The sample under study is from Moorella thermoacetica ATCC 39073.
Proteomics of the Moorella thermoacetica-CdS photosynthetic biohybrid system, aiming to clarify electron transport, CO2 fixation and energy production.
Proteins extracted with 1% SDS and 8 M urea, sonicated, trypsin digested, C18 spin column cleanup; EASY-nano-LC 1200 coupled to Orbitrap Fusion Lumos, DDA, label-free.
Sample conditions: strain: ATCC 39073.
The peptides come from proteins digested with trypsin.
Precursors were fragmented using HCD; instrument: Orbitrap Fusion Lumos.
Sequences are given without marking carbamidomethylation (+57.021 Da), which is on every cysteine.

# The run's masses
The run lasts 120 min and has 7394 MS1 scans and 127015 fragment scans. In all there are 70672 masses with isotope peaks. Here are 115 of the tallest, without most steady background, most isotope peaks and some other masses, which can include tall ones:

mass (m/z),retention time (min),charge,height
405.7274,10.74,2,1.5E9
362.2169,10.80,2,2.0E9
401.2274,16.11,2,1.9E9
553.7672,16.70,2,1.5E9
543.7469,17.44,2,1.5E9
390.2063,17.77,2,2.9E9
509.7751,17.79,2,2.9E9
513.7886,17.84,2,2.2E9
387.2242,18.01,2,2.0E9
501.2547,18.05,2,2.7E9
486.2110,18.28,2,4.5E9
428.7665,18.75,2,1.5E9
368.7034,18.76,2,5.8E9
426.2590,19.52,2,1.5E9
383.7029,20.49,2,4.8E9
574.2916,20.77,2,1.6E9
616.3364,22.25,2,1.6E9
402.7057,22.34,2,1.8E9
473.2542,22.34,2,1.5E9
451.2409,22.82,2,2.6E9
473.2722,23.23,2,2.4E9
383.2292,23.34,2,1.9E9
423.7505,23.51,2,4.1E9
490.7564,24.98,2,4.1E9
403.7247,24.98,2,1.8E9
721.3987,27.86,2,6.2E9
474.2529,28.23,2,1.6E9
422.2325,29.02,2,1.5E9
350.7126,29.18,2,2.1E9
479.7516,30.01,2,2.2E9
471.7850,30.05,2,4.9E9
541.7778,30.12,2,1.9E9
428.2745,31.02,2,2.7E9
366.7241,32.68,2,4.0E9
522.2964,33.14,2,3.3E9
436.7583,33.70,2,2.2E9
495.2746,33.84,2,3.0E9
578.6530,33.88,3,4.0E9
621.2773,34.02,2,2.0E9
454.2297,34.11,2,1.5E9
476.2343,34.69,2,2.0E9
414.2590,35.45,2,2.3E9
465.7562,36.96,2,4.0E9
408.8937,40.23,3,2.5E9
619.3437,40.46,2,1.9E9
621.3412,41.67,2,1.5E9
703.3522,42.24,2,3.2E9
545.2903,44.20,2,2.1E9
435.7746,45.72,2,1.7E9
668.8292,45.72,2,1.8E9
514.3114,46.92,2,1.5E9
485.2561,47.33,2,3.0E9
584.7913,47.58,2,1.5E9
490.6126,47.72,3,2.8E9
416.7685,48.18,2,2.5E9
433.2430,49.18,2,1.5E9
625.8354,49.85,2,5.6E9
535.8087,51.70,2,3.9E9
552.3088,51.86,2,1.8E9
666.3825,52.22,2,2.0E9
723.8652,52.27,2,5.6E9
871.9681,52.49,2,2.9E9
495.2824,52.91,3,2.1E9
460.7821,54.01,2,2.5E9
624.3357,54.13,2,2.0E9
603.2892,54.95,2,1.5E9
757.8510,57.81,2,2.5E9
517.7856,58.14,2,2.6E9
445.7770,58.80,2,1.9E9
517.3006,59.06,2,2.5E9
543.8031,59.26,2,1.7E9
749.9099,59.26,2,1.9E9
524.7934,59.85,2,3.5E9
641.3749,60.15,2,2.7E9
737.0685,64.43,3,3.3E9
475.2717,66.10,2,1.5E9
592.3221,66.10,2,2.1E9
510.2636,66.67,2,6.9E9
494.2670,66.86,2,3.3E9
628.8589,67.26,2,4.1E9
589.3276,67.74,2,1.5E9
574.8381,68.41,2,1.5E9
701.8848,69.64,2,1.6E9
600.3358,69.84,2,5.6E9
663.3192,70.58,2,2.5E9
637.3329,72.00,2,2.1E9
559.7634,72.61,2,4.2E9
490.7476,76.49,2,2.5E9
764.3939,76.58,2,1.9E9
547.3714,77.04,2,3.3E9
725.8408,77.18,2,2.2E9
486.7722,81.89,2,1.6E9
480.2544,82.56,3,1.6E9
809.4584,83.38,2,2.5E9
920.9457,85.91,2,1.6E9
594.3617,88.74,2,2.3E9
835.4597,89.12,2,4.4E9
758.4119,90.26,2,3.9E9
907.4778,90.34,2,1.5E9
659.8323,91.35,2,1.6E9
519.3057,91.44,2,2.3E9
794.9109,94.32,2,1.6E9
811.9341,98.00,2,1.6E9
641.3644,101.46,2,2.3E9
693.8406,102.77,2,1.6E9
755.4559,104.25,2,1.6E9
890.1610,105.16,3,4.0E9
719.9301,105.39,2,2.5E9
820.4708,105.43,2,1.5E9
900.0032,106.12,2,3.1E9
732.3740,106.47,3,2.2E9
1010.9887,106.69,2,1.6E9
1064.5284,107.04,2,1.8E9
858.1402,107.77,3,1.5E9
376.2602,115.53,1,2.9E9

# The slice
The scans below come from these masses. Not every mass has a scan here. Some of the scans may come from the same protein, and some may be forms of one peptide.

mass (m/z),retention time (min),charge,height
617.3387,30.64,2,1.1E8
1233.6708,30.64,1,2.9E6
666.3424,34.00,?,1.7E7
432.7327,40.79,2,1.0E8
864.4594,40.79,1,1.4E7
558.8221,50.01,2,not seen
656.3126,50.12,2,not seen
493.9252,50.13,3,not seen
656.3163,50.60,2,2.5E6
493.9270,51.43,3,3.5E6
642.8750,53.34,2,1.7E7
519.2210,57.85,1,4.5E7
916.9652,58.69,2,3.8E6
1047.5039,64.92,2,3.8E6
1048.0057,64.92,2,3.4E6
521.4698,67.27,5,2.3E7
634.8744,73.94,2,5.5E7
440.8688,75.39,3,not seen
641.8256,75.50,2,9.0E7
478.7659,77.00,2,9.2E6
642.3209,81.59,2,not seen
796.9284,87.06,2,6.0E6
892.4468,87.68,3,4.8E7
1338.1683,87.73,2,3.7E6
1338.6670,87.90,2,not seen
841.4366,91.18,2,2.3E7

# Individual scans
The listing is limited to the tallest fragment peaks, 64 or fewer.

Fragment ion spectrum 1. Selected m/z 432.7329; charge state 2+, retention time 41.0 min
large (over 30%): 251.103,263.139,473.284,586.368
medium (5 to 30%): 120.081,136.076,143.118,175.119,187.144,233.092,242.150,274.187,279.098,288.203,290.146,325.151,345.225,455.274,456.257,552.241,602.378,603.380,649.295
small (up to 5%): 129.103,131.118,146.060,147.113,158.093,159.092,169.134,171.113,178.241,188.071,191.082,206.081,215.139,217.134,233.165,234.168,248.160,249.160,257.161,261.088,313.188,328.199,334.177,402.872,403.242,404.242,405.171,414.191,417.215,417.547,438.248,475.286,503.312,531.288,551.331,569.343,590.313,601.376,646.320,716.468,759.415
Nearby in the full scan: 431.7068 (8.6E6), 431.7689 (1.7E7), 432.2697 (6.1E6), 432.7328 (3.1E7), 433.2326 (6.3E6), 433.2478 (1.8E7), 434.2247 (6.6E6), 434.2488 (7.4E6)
Top candidate: DYLQAVR
Reliability: 90%
Explained peaks: immonium Y 136.076, internal AV-CO 143.118, y1-NH3 158.093, internal AV 171.113, y1 175.119, internal LQ 242.150, a2 251.103, y2-NH3 257.161, b2-H2O 261.088, y2 274.187, b2 279.098, internal LQA 313.188, y3-NH3 328.199, y3 345.225, y4-H2O 455.274, y4-NH3 456.257, y4 473.284, y5-NH3 569.343, y5 586.368

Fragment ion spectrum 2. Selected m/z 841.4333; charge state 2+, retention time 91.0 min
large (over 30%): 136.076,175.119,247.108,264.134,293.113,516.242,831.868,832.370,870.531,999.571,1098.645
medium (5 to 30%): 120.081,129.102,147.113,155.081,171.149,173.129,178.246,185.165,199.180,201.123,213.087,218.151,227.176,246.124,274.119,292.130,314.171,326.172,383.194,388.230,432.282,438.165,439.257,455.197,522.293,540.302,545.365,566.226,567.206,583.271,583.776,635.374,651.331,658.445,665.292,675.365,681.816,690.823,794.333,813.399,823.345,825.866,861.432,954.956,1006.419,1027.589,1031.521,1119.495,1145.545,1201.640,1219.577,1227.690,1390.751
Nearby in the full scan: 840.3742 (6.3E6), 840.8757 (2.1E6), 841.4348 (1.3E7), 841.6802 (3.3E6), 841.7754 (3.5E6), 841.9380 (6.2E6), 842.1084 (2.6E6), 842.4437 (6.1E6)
Top candidate: QYYEVEPDILTLAK
Reliability: 90%
Explained peaks: y1-H2O 129.102, immonium Y 136.076, y1 147.113, internal IL-CO 199.180, y2-NH3 201.123, internal PD 213.087, y2 218.151, internal IL 227.176, a2 264.134, b2-H2O 274.119, b2 292.130, internal YE 293.113, internal VEP 326.172, y4 432.282, b3-NH3 438.165, internal PDIL 439.257, b3 455.197, internal PDILT 540.302, y5 545.365, b4-H2O 566.226, b4-NH3 567.206, y6 658.445, b5-H2O 665.292, b6-H2O 794.333, y8 870.531, y9 999.571, b8-H2O 1006.419, y10 1098.645, b9-H2O 1119.495, y11 1227.690, y12 1390.751

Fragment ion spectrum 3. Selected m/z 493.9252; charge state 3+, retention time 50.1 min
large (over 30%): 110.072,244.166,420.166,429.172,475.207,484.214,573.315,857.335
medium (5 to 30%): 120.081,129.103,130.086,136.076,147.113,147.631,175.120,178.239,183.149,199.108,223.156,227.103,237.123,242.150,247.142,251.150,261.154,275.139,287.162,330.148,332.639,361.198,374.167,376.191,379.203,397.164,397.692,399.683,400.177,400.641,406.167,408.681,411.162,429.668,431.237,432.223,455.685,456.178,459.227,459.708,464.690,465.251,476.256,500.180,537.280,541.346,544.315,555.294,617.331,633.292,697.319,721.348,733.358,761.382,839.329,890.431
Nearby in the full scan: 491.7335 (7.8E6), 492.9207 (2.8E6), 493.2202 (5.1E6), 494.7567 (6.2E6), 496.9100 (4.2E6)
Top candidate: FHHGFAPLPPGFR
Reliability: 99%
Explained peaks: immonium H 110.072, immonium F 120.081, y1 175.120, y5^2 287.162, y3-H2O 361.198, y3 379.203, b7^2 397.692, y4-NH3 459.227, y4 476.256, y5 573.315, b6 697.319

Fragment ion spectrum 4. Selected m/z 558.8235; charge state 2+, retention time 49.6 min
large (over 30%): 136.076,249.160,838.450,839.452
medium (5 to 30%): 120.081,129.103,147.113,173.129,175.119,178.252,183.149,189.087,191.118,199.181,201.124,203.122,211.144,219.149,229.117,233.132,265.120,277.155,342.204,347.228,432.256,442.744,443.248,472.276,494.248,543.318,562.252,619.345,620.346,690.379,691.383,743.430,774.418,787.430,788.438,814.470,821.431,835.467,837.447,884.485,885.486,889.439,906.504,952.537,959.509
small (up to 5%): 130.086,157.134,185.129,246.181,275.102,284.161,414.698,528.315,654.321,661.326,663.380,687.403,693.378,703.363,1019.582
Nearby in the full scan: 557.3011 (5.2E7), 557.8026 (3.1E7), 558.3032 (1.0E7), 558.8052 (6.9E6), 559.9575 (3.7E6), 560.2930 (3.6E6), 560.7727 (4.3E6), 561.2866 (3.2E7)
Top candidate: PLATAAGVAAFK
Reliability: 80%
Could also be: anything else (confidence 20%)
Explained peaks: immonium F 120.081, y1-H2O 129.103, y1-NH3 130.086, y1 147.113, a2 183.149, b2 211.144, y2-NH3 277.155, y7 663.380, y9 835.467, y10 906.504, y11 1019.582

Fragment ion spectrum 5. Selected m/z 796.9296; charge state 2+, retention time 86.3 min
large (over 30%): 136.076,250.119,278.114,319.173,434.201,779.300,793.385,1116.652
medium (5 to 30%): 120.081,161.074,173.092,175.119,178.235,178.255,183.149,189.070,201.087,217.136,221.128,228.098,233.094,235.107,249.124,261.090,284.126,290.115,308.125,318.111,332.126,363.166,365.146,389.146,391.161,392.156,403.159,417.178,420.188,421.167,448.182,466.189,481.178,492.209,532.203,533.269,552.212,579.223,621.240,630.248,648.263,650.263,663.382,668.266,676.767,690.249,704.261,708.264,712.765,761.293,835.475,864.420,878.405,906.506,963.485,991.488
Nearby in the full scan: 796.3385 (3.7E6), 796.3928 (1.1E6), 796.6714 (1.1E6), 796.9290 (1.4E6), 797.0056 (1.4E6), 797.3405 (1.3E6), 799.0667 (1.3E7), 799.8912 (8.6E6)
Top candidate: TFGGNPLATAAGVAAFK
Reliability: 70%
Could also be: anything else (confidence 30%)
Explained peaks: immonium F 120.081, a2 221.128, b2 249.124, b4 363.166, y7 663.382, y9 835.475, y10 906.506, y12 1116.652

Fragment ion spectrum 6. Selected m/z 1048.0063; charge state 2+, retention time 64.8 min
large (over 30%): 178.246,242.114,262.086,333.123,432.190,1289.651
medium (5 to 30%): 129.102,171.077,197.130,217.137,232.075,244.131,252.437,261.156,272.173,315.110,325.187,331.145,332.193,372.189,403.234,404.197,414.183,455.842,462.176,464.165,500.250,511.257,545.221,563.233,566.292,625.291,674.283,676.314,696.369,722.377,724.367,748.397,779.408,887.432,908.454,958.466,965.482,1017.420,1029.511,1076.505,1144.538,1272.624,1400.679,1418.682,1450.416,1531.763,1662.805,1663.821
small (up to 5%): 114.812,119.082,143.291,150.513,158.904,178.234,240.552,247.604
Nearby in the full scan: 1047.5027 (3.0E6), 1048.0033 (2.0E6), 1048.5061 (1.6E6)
Top candidate: TCAVMLEPVQGEGGVYAANK at M+1
Reliability: 99%
Explained peaks: y1-H2O 129.102, internal PV 197.130, internal CA 232.075, y2-NH3 244.131, y2 261.156, b2 262.086, b3-H2O 315.110, internal PVQ 325.187, internal CAV 331.145, y3 332.193, b3 333.123, y4 403.234, a4 404.197, b4-H2O 414.183, b4 432.190, b5-H2O 545.221, b5 563.233, y5 566.292, b6 676.314, y7 722.377, y8 779.408, y9 908.454, y10 965.482, y11-NH3 1076.505, y13-NH3 1272.624, y13 1289.651, y14-H2O 1400.679, y14 1418.682, y15 1531.763, y16 1662.805, y16 isotope 1663.821

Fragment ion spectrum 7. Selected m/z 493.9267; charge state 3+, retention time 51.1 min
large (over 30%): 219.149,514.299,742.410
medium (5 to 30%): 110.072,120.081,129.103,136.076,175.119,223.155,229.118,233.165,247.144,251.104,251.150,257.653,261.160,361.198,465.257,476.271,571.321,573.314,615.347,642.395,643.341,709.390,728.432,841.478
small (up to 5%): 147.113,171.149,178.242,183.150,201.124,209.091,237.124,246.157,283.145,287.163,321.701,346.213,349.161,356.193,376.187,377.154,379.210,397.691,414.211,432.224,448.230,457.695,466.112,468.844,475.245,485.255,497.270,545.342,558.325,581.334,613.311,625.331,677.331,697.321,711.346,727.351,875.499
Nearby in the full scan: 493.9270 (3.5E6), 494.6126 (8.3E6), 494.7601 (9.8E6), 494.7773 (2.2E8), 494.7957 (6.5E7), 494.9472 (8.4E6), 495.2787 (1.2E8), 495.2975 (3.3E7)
The same precursor as scan 3. The peaks in common include scan 3's b6, b7^2, y1, y3, y5 and y5^2.
Top candidate: FHHGFAPLPPGFR
Reliability: 90%
Explained peaks: immonium H 110.072, immonium F 120.081, y1 175.119, y5^2 287.163, b6^2 349.161, y3-H2O 361.198, y3 379.210, b7^2 397.691, y5 573.314, b6 697.321
Likely also present: FVVEPLER/2 at m/z 494.78, with b2 247.144, b3 346.213, y4 514.299, y5 643.341, y6 742.410, y7 841.478

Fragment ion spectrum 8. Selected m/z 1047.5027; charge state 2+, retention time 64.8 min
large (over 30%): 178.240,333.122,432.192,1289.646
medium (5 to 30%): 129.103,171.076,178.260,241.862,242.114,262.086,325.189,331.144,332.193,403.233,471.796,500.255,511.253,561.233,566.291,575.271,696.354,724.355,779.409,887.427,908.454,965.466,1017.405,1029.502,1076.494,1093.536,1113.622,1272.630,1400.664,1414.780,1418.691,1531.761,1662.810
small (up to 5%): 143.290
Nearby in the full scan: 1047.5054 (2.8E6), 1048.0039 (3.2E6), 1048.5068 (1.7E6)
Top candidate: TCAVMLEPVQGEGGVYAANK
Reliability: 99%
Explained peaks: y1-H2O 129.103, b2 262.086, internal PVQ 325.189, internal CAV 331.144, y3 332.193, b3 333.122, y4 403.233, b4 432.192, internal PVQGE 511.253, y5 566.291, y8 779.409, y9 908.454, y10 965.466, y11-NH3 1076.494, y11 1093.536, y13-NH3 1272.630, y13 1289.646, y14-H2O 1400.664, y14 1418.691, y15 1531.761, y16 1662.810

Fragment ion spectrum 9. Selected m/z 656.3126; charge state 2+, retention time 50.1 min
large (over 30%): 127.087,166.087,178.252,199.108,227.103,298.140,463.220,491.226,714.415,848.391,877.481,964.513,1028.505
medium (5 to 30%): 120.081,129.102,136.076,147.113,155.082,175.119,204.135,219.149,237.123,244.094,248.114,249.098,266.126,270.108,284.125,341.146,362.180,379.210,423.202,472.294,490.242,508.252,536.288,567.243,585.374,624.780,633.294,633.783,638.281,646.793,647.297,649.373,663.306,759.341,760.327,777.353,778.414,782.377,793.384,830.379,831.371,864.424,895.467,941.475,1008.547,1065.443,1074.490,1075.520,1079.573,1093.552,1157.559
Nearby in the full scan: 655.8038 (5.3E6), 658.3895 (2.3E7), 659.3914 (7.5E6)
Top candidate: GPESYEIITM[Oxidation]R
Reliability: 90%
Explained peaks: a2 127.087, immonium Y 136.076, b2 155.082, y1 175.119, b3 284.125, y3 423.202, y4 536.288, y5-CH4SO 585.374, y5 649.373, y6-CH4SO 714.415, y6 778.414, y7-CH4SO 877.481, y7 941.475, y8-CH4SO 964.513, y8 1028.505, y9-CH4SO 1093.552, y9 1157.559

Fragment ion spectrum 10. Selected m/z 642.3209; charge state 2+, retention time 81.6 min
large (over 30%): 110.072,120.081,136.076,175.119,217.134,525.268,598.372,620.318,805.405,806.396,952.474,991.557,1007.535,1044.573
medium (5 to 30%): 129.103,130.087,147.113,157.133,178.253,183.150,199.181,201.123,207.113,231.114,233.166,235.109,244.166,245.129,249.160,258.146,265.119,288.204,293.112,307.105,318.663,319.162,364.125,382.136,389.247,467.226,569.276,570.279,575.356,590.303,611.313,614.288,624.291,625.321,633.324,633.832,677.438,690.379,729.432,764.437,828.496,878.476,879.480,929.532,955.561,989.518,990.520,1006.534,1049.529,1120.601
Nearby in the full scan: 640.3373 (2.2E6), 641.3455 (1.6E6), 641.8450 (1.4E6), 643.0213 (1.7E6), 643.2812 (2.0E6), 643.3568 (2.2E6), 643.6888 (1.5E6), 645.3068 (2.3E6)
Top candidate: YAPFN[Deamidated]DLSSLR
Reliability: 99%
Explained peaks: immonium F 120.081, immonium Y 136.076, y1 175.119, a2 207.113, b2 235.109, y2 288.204, y9^2 525.268, y5 575.356, y6 690.379, y7 805.405, y8 952.474, y9 1049.529

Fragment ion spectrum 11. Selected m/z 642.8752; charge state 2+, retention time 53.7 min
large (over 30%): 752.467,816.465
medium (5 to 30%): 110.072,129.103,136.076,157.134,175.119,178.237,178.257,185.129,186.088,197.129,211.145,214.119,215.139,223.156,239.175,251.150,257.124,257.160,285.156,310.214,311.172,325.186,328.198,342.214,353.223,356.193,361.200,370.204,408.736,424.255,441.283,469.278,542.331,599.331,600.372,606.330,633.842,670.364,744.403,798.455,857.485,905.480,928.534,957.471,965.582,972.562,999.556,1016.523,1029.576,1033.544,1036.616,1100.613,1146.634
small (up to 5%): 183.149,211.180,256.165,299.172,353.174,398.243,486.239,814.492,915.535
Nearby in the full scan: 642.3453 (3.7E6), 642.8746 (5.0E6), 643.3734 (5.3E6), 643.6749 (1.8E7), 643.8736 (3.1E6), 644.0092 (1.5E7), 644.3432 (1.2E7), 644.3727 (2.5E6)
Top candidate: ALAGGVPIGAM[Oxidation]LAK
Reliability: 90%
Explained peaks: y1-H2O 129.103, a2 157.134, b2 185.129, internal AGG 186.088, internal GGV 214.119, b3 256.165, internal AGGV 285.156, internal LAGG 299.172, internal VPI 310.214, internal GGVP 311.172, a5 342.214, b5 370.204, y8^2 408.736, a6 441.283, b6 469.278, internal PIGAM[Oxidation] 486.239, y6-CH4SO 542.331, y6 606.330, y8-CH4SO 752.467, y8 816.465, y9 915.535, y11-CH4SO 965.582, y10 972.562, y11 1029.576, y12-CH4SO 1036.616, y12 1100.613

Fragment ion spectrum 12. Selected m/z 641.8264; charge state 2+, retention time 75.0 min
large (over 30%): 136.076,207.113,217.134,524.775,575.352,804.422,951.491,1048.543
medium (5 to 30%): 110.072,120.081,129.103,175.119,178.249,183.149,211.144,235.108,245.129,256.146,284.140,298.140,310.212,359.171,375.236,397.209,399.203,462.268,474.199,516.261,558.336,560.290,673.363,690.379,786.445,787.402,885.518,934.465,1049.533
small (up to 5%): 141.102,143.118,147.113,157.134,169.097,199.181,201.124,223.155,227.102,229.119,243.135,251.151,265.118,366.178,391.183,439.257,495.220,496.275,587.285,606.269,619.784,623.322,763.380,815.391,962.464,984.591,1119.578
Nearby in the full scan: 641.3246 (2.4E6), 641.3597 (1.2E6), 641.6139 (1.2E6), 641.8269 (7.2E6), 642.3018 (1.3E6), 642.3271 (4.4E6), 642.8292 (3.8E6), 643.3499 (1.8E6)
Compared with scan 10, this peptide measures about 0.99 Da lighter. The peaks in common include that scan's b2, y1, y5 and y6. Shifted by that mass, divided by the ion's charge: scan 10's y7 to 804.422, y8 to 951.491, y9 to 1048.543, y9^2 to 524.775.
Top candidate: YAPFNDLSSLR
Reliability: 99%
Explained peaks: immonium F 120.081, immonium Y 136.076, internal AP-CO 141.102, internal AP 169.097, y1 175.119, internal LS 201.124, a2 207.113, internal PF-CO 217.134, internal DL 229.119, b2 235.108, internal PF 245.129, internal PFN 359.171, y3 375.236, y4 462.268, internal PFND 474.199, y9-NH3^2 516.261, y9^2 524.775, y10^2 560.290, y5 575.352, internal PFNDL 587.285, y6 690.379, y7-NH3 787.402, y7 804.422, y8-NH3 934.465, y8 951.491, y9 1048.543, y10 1119.578

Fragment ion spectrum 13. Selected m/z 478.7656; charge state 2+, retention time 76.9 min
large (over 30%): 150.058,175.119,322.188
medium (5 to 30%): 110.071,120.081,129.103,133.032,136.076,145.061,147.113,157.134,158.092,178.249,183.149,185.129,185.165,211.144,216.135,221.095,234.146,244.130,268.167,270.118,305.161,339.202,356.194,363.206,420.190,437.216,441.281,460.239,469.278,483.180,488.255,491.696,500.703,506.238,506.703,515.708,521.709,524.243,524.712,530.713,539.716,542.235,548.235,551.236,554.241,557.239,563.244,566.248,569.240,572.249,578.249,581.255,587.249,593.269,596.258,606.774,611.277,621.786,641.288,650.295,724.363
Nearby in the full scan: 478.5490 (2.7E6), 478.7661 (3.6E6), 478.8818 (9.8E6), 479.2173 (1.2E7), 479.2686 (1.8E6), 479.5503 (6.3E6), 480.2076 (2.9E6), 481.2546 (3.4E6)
Compared with scan 11, this peptide measures about 328.22 Da lighter. The peaks in common include scan 11's b2 and b6. Shifted by that mass: that scan's y8 to 488.255 (y5 here).
Top candidate: ALAGGVPIGAM
Reliability: 70%
Could also be: anything else (confidence 30%)
Explained peaks: y1 150.058, a2 157.134, b2 185.129, y2 221.095, a6 441.281, b6 469.278, y5 488.255

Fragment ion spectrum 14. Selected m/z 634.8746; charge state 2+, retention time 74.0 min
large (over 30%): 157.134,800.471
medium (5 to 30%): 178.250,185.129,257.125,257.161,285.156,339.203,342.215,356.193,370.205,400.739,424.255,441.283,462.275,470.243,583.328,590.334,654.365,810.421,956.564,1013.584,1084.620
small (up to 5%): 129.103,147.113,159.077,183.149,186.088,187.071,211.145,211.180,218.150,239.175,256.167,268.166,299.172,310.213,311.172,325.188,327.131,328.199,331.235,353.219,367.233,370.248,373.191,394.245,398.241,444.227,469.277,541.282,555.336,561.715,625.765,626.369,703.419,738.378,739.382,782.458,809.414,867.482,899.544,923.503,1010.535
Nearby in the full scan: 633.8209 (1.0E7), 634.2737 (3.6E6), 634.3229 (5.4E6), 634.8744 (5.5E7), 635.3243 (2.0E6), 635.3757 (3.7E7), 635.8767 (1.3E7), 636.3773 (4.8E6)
Against scan 11, this peptide measures about 16.00 Da lighter. Recurring here: scan 11's b2, b3, b5 and b6. Shifted by that mass, divided by the ion's charge: that scan's y6 to 590.334, y8 to 800.471, y8^2 to 400.739, y9 to 899.544, y10 to 956.564.
Top candidate: ALAGGVPIGAMLAK
Reliability: 99%
Explained peaks: y1-H2O 129.103, y1 147.113, a2 157.134, internal PI-CO 183.149, b2 185.129, internal AGG 186.088, internal PI 211.145, y2 218.150, b3 256.167, internal PIG 268.166, internal AGGV 285.156, internal LAGG 299.172, internal VPI 310.213, internal GGVP 311.172, y3 331.235, internal PIGA 339.203, a5 342.215, internal GVPI 367.233, b5 370.205, internal IGAM 373.191, y8^2 400.739, a6 441.283, y4 462.275, b6 469.277, internal PIGAM 470.243, internal PIGAML 583.328, y6 590.334, y7 703.419, y8 800.471, y9 899.544, y10 956.564, y11 1013.584, y12 1084.620

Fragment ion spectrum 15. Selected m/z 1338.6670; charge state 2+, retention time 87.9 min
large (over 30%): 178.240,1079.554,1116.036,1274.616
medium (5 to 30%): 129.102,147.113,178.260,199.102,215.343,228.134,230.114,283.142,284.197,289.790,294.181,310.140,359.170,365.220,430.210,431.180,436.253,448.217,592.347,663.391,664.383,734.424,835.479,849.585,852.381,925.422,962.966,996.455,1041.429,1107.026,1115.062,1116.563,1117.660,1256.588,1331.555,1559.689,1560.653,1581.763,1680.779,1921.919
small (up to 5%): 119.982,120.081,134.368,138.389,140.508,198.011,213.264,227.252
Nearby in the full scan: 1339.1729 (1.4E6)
Top candidate: AASAFAPGDHASTFGGNPLATAAGVAAFK at M+1
Reliability: 90%
Explained peaks: immonium F 120.081, y1-H2O 129.102, y1 147.113, internal AGV 228.134, b3 230.114, b4-H2O 283.142, y2 294.181, y3 365.220, b5-H2O 430.210, y4 436.253, b5 448.217, y6 592.347, y7 663.391, y8 734.424, y9 835.479, b10 925.422, b11 996.455, b28-NH3^2 1256.588, b17 1559.689

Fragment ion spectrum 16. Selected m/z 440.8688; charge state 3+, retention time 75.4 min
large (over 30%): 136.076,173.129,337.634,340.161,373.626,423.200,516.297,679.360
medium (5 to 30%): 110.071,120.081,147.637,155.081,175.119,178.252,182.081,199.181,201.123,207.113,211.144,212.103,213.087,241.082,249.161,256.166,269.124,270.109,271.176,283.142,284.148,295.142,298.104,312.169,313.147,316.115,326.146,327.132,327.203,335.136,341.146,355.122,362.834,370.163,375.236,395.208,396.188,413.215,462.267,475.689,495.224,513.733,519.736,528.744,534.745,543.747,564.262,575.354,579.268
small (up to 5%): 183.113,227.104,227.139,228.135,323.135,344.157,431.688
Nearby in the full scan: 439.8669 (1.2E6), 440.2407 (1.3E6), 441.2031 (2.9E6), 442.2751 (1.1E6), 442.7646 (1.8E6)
Relative to scan 12, the neutral mass is about 37.95 Da heavier. The peaks in common include that scan's y1, y3, y4 and y5. Moved by the same mass, divided by the ion's charge: scan 12's y9^2 to 543.747, y10^2 to 579.268.
Top candidate: YAPFNDLSSLR and a calcium ion in place of two protons (+37.947 Da), position not fixed by the fragments
Reliability: 90%
Explained peaks: immonium F 120.081, immonium Y 136.076, y1 175.119, a2 207.113, y2-NH3 271.176, y9^3 362.834, y3 375.236, y4 462.267, y8^2 495.224, y9-H2O^2 534.745, y9^2 543.747, y5 575.354, y10^2 579.268

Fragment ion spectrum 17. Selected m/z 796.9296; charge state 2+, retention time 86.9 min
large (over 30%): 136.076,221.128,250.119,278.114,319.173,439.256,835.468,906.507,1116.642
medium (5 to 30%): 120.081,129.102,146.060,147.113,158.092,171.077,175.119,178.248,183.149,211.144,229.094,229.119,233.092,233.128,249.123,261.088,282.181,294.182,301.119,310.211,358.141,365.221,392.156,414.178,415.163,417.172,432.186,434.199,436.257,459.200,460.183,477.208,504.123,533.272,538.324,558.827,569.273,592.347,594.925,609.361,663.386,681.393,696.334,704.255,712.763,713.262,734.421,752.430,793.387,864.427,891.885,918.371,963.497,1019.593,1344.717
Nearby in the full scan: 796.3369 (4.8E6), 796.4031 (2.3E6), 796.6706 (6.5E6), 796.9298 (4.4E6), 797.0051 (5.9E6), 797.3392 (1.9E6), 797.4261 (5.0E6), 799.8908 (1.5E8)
Top candidate: TFGGNPLATAAGVAAFK
Reliability: 99%
Explained peaks: immonium F 120.081, y1-H2O 129.102, y1 147.113, a2 221.128, internal GGN 229.094, b2 249.123, internal PLA 282.181, y2 294.182, y3 365.221, y4 436.257, b5-H2O 459.200, b5-NH3 460.183, b5 477.208, y12^2 558.827, y6 592.347, y7 663.386, y8 734.421, y9 835.468, y10 906.507, y11 1019.593, y12 1116.642, y15 1344.717

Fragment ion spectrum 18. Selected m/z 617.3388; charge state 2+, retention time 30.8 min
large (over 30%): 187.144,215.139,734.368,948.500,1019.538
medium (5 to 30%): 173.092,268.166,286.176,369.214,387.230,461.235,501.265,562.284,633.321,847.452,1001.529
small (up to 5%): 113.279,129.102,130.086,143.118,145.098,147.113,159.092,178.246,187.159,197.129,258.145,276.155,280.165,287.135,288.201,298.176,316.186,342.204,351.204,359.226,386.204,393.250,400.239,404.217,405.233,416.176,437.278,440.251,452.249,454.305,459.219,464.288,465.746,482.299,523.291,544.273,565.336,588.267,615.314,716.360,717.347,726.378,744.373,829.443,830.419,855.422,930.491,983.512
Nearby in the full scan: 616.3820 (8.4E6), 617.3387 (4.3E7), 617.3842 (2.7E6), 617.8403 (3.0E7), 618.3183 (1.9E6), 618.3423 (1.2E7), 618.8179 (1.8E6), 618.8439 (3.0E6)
Top candidate: TLATLTATGQEK
Reliability: 99%
Explained peaks: y1-H2O 129.102, y1-NH3 130.086, internal AT-CO 145.098, y1 147.113, internal AT 173.092, a2 187.144, b2-H2O 197.129, b2 215.139, y2-H2O 258.145, b3-H2O 268.166, y2 276.155, b3 286.176, internal TGQ 287.135, internal TLT-H2O 298.176, internal TLT 316.186, b4-H2O 369.214, y3-H2O 386.204, y3 404.217, internal TGQE 416.176, y4 461.235, y9-H2O^2 465.746, b5-H2O 482.299, y10-H2O^2 501.265, y5-H2O 544.273, y5 562.284, y6-H2O 615.314, y6 633.321, y7-H2O 716.360, y7-NH3 717.347, y7 734.368, y8-H2O 829.443, y8-NH3 830.419, y8 847.452, y9-H2O 930.491, y9 948.500, y10-H2O 1001.529, y10 1019.538

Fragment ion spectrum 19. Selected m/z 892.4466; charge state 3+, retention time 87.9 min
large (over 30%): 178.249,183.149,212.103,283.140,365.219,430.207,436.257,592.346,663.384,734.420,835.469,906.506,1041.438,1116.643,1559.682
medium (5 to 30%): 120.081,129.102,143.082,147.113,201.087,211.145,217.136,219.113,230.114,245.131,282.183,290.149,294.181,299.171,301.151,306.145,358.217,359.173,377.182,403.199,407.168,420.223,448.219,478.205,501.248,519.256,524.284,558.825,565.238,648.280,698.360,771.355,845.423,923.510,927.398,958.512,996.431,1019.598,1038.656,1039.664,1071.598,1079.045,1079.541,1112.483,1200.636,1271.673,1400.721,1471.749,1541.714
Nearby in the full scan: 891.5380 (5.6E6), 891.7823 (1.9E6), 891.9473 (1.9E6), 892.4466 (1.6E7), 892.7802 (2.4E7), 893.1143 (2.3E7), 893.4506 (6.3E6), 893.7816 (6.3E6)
Against scan 17, the neutral mass is about 1082.47 Da heavier. Recurring here: that scan's y6, y7, y8, y9, y10, y11, y12 and y12^2. Shifted by that mass: scan 17's b5 to 1559.682 (b17 here).
Top candidate: AASAFAPGDHASTFGGNPLATAAGVAAFK
Reliability: 99%
Explained peaks: immonium F 120.081, y1-H2O 129.102, b2 143.082, y1 147.113, internal PL-CO 183.149, internal PL 211.145, b3-H2O 212.103, internal AF 219.113, b3 230.114, internal PLA 282.183, b4-H2O 283.140, internal AFA 290.149, y2 294.181, internal AAGV 299.171, b4 301.151, internal SAF 306.145, y3 365.219, internal ASAF 377.182, internal PGDH 407.168, a5 420.223, b5-H2O 430.207, y4 436.257, b5 448.219, internal PGDHA 478.205, b6-H2O 501.248, b6 519.256, y12^2 558.825, internal PGDHAS 565.238, y6 592.346, y7 663.384, y8 734.420, y9 835.469, y10 906.506, y11 1019.598, y23^2 1079.045, y23^2 isotope 1079.541, y12 1116.643, b17 1559.682

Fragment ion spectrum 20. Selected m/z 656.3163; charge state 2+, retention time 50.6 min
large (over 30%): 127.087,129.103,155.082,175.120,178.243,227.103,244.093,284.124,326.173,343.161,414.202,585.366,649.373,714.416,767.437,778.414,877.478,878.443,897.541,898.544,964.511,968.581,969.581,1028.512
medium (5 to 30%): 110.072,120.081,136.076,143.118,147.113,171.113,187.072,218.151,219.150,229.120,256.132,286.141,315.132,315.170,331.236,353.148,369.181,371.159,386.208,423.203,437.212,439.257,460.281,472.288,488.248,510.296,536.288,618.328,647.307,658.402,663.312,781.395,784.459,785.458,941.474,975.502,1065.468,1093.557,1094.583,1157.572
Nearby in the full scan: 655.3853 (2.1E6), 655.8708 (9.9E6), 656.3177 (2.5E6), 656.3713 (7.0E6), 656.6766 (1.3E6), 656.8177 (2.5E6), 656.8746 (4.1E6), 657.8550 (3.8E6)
Same precursor as scan 9 and at about the same time. The peaks in common include that scan's b3, y1, y3, y4, y5, y6, y7 and y8.
Top candidate: GPESYEIITM[Oxidation]R
Reliability: 99%
Explained peaks: a2 127.087, immonium Y 136.076, b2 155.082, y1 175.120, a3 256.132, b3 284.124, b4-H2O 353.148, b4 371.159, y3 423.203, y4-CH4SO 472.288, y4 536.288, p-H2O^2 647.307, y5 649.373, y6-CH4SO 714.416, y6 778.414, y7-CH4SO 877.478, y7 941.474, y8-CH4SO 964.511, y8 1028.512, y9-CH4SO 1093.557
Likely also present: GGEVALQPVEIAK/2 at m/z 655.87, with y1 147.113, y2 218.151, b3 244.093, y3 331.236, b4 343.161, b5 414.202, y4 460.281, y7 784.459, y8 897.541, y9 968.581

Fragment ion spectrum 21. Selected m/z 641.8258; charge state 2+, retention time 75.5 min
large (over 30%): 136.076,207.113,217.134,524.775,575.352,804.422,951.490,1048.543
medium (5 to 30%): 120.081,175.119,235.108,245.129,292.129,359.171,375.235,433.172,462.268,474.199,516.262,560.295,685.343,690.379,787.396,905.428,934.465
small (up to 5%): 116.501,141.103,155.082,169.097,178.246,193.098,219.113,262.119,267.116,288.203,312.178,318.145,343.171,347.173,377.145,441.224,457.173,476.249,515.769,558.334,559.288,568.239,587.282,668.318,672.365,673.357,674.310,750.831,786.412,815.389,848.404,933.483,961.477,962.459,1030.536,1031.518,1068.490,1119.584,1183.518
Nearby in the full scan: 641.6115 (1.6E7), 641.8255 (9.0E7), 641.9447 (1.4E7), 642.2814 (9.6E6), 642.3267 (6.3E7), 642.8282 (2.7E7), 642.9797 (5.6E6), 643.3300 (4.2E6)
Same precursor as scan 12. The peaks in common include that scan's y5, y6, y7, y8, y9, y9^2, y10 and y10^2.
Top candidate: YAPFNDLSSLR
Reliability: 99%
Explained peaks: immonium F 120.081, immonium Y 136.076, internal AP-CO 141.103, internal AP 169.097, y1 175.119, a2 207.113, internal PF-CO 217.134, b2 235.108, internal PF 245.129, internal FN 262.119, y2 288.203, internal PFN 359.171, y3 375.235, internal FND 377.145, y4 462.268, internal PFND 474.199, y8^2 476.249, y9-H2O^2 515.769, y9-NH3^2 516.262, y9^2 524.775, y10^2 560.295, y5 575.352, internal PFNDL 587.282, y6-H2O 672.365, y6-NH3 673.357, internal PFNDLS 674.310, y6 690.379, y7-H2O 786.412, y7-NH3 787.396, y7 804.422, y8-H2O 933.483, y8-NH3 934.465, y8 951.490, y9-H2O 1030.536, y9-NH3 1031.518, y9 1048.543, y10 1119.584
Likely also present: AGYMPGYDYGYPFEHR/3 at m/z 641.61, with b3 292.129, y2 312.178, y3 441.224, y5 685.343, y6 848.404, y7 905.428, y8 1068.490, y9 1183.518

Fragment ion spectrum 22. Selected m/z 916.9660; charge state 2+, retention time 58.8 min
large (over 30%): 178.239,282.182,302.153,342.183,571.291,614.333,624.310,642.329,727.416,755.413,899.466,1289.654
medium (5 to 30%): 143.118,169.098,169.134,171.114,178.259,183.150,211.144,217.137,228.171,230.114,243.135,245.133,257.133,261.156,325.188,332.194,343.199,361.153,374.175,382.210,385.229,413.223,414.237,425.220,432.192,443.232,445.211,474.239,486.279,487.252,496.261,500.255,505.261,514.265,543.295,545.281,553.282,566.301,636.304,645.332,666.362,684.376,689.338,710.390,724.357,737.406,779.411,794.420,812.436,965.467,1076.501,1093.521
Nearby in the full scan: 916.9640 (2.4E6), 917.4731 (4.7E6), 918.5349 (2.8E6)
Relative to scan 8, this peptide measures about 261.07 Da lighter. The peaks in common include that scan's y3, y5, y8, y10, y11 and y13. Moved by the same mass: that scan's b4 to 171.114 (b2 here).
Top candidate: AVMLEPVQGEGGVYAANK
Reliability: 99%
Explained peaks: a2 143.118, b2 171.114, y2 261.156, b3 302.153, y3 332.194, y10-H2O^2 474.239, y5 566.301, y13^2 645.332, y8 779.411, y10 965.467, y11-NH3 1076.501, y11 1093.521, y13 1289.654

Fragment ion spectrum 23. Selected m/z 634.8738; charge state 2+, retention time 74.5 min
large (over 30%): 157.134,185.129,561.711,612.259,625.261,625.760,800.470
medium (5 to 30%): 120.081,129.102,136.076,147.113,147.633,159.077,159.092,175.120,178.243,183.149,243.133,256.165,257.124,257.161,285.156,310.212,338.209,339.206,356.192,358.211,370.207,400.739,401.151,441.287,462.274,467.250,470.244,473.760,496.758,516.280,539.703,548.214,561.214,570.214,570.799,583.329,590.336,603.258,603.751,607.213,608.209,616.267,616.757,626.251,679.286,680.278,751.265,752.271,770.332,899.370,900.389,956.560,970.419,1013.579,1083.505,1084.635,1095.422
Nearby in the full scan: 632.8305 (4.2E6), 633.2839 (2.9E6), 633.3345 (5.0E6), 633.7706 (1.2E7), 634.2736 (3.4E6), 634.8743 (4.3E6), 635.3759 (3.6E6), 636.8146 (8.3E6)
Same precursor as scan 14 and at about the same time. The peaks in common include scan 14's y1, y4, y6, y8, y8^2, y10, y11 and y12.
Top candidate: ALAGGVPIGAMLAK
Reliability: 99%
Explained peaks: y1-H2O 129.102, y1 147.113, a2 157.134, b2 185.129, b3 256.165, internal AGGV 285.156, internal VPI 310.212, b5 370.207, y8^2 400.739, y4 462.274, internal PIGAM 470.244, y5-NH3 516.280, internal PIGAML 583.329, y6 590.336, y8 800.470, y10 956.560, y11 1013.579, y12 1084.635

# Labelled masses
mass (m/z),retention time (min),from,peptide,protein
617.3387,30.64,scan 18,TLATLTATGQEK,argD
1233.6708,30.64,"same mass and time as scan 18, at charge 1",TLATLTATGQEK,argD
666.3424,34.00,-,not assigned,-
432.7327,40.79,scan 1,DYLQAVR,argD
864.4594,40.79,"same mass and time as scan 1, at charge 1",DYLQAVR,argD
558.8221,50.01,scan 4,PLATAAGVAAFK (uncertain),"argD, if the peptide is right"
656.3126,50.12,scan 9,GPESYEIITM[Oxidation]R,argD
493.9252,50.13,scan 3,FHHGFAPLPPGFR,argD
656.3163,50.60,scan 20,GPESYEIITM[Oxidation]R,argD
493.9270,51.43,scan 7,FHHGFAPLPPGFR,argD
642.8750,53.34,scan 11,ALAGGVPIGAM[Oxidation]LAK,argD
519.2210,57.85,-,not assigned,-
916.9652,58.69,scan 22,AVMLEPVQGEGGVYAANK,argD
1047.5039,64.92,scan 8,TCAVMLEPVQGEGGVYAANK,argD
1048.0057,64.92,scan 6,TCAVMLEPVQGEGGVYAANK at M+1,argD
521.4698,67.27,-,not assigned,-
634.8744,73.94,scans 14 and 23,ALAGGVPIGAMLAK,argD
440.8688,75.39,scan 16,"YAPFNDLSSLR and a calcium ion in place of two protons (+37.947 Da), position not fixed by the fragments",argD
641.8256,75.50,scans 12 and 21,YAPFNDLSSLR,argD
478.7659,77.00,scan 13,ALAGGVPIGAM (uncertain),"argD, if the peptide is right"
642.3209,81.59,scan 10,YAPFN[Deamidated]DLSSLR,argD
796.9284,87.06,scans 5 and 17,TFGGNPLATAAGVAAFK,argD
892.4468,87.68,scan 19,AASAFAPGDHASTFGGNPLATAAGVAAFK,argD
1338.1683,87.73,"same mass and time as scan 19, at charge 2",AASAFAPGDHASTFGGNPLATAAGVAAFK,argD
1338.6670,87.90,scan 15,AASAFAPGDHASTFGGNPLATAAGVAAFK at M+1,argD
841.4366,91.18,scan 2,QYYEVEPDILTLAK,argD

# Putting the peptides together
- Scans 1, 2, 3, 6, 7, 8, 9, 10, 11, 12, 14, 15, 16, 17, 18, 19, 20, 21, 22 and 23: 11 peptides of Acetylornithine aminotransferase (argD, Q2RG65). These scans cover residues 125-135, 142-177, 184-210, 239-266 and 269-297 of its 402 residues. Scans 4, 5 and 13 may belong here too.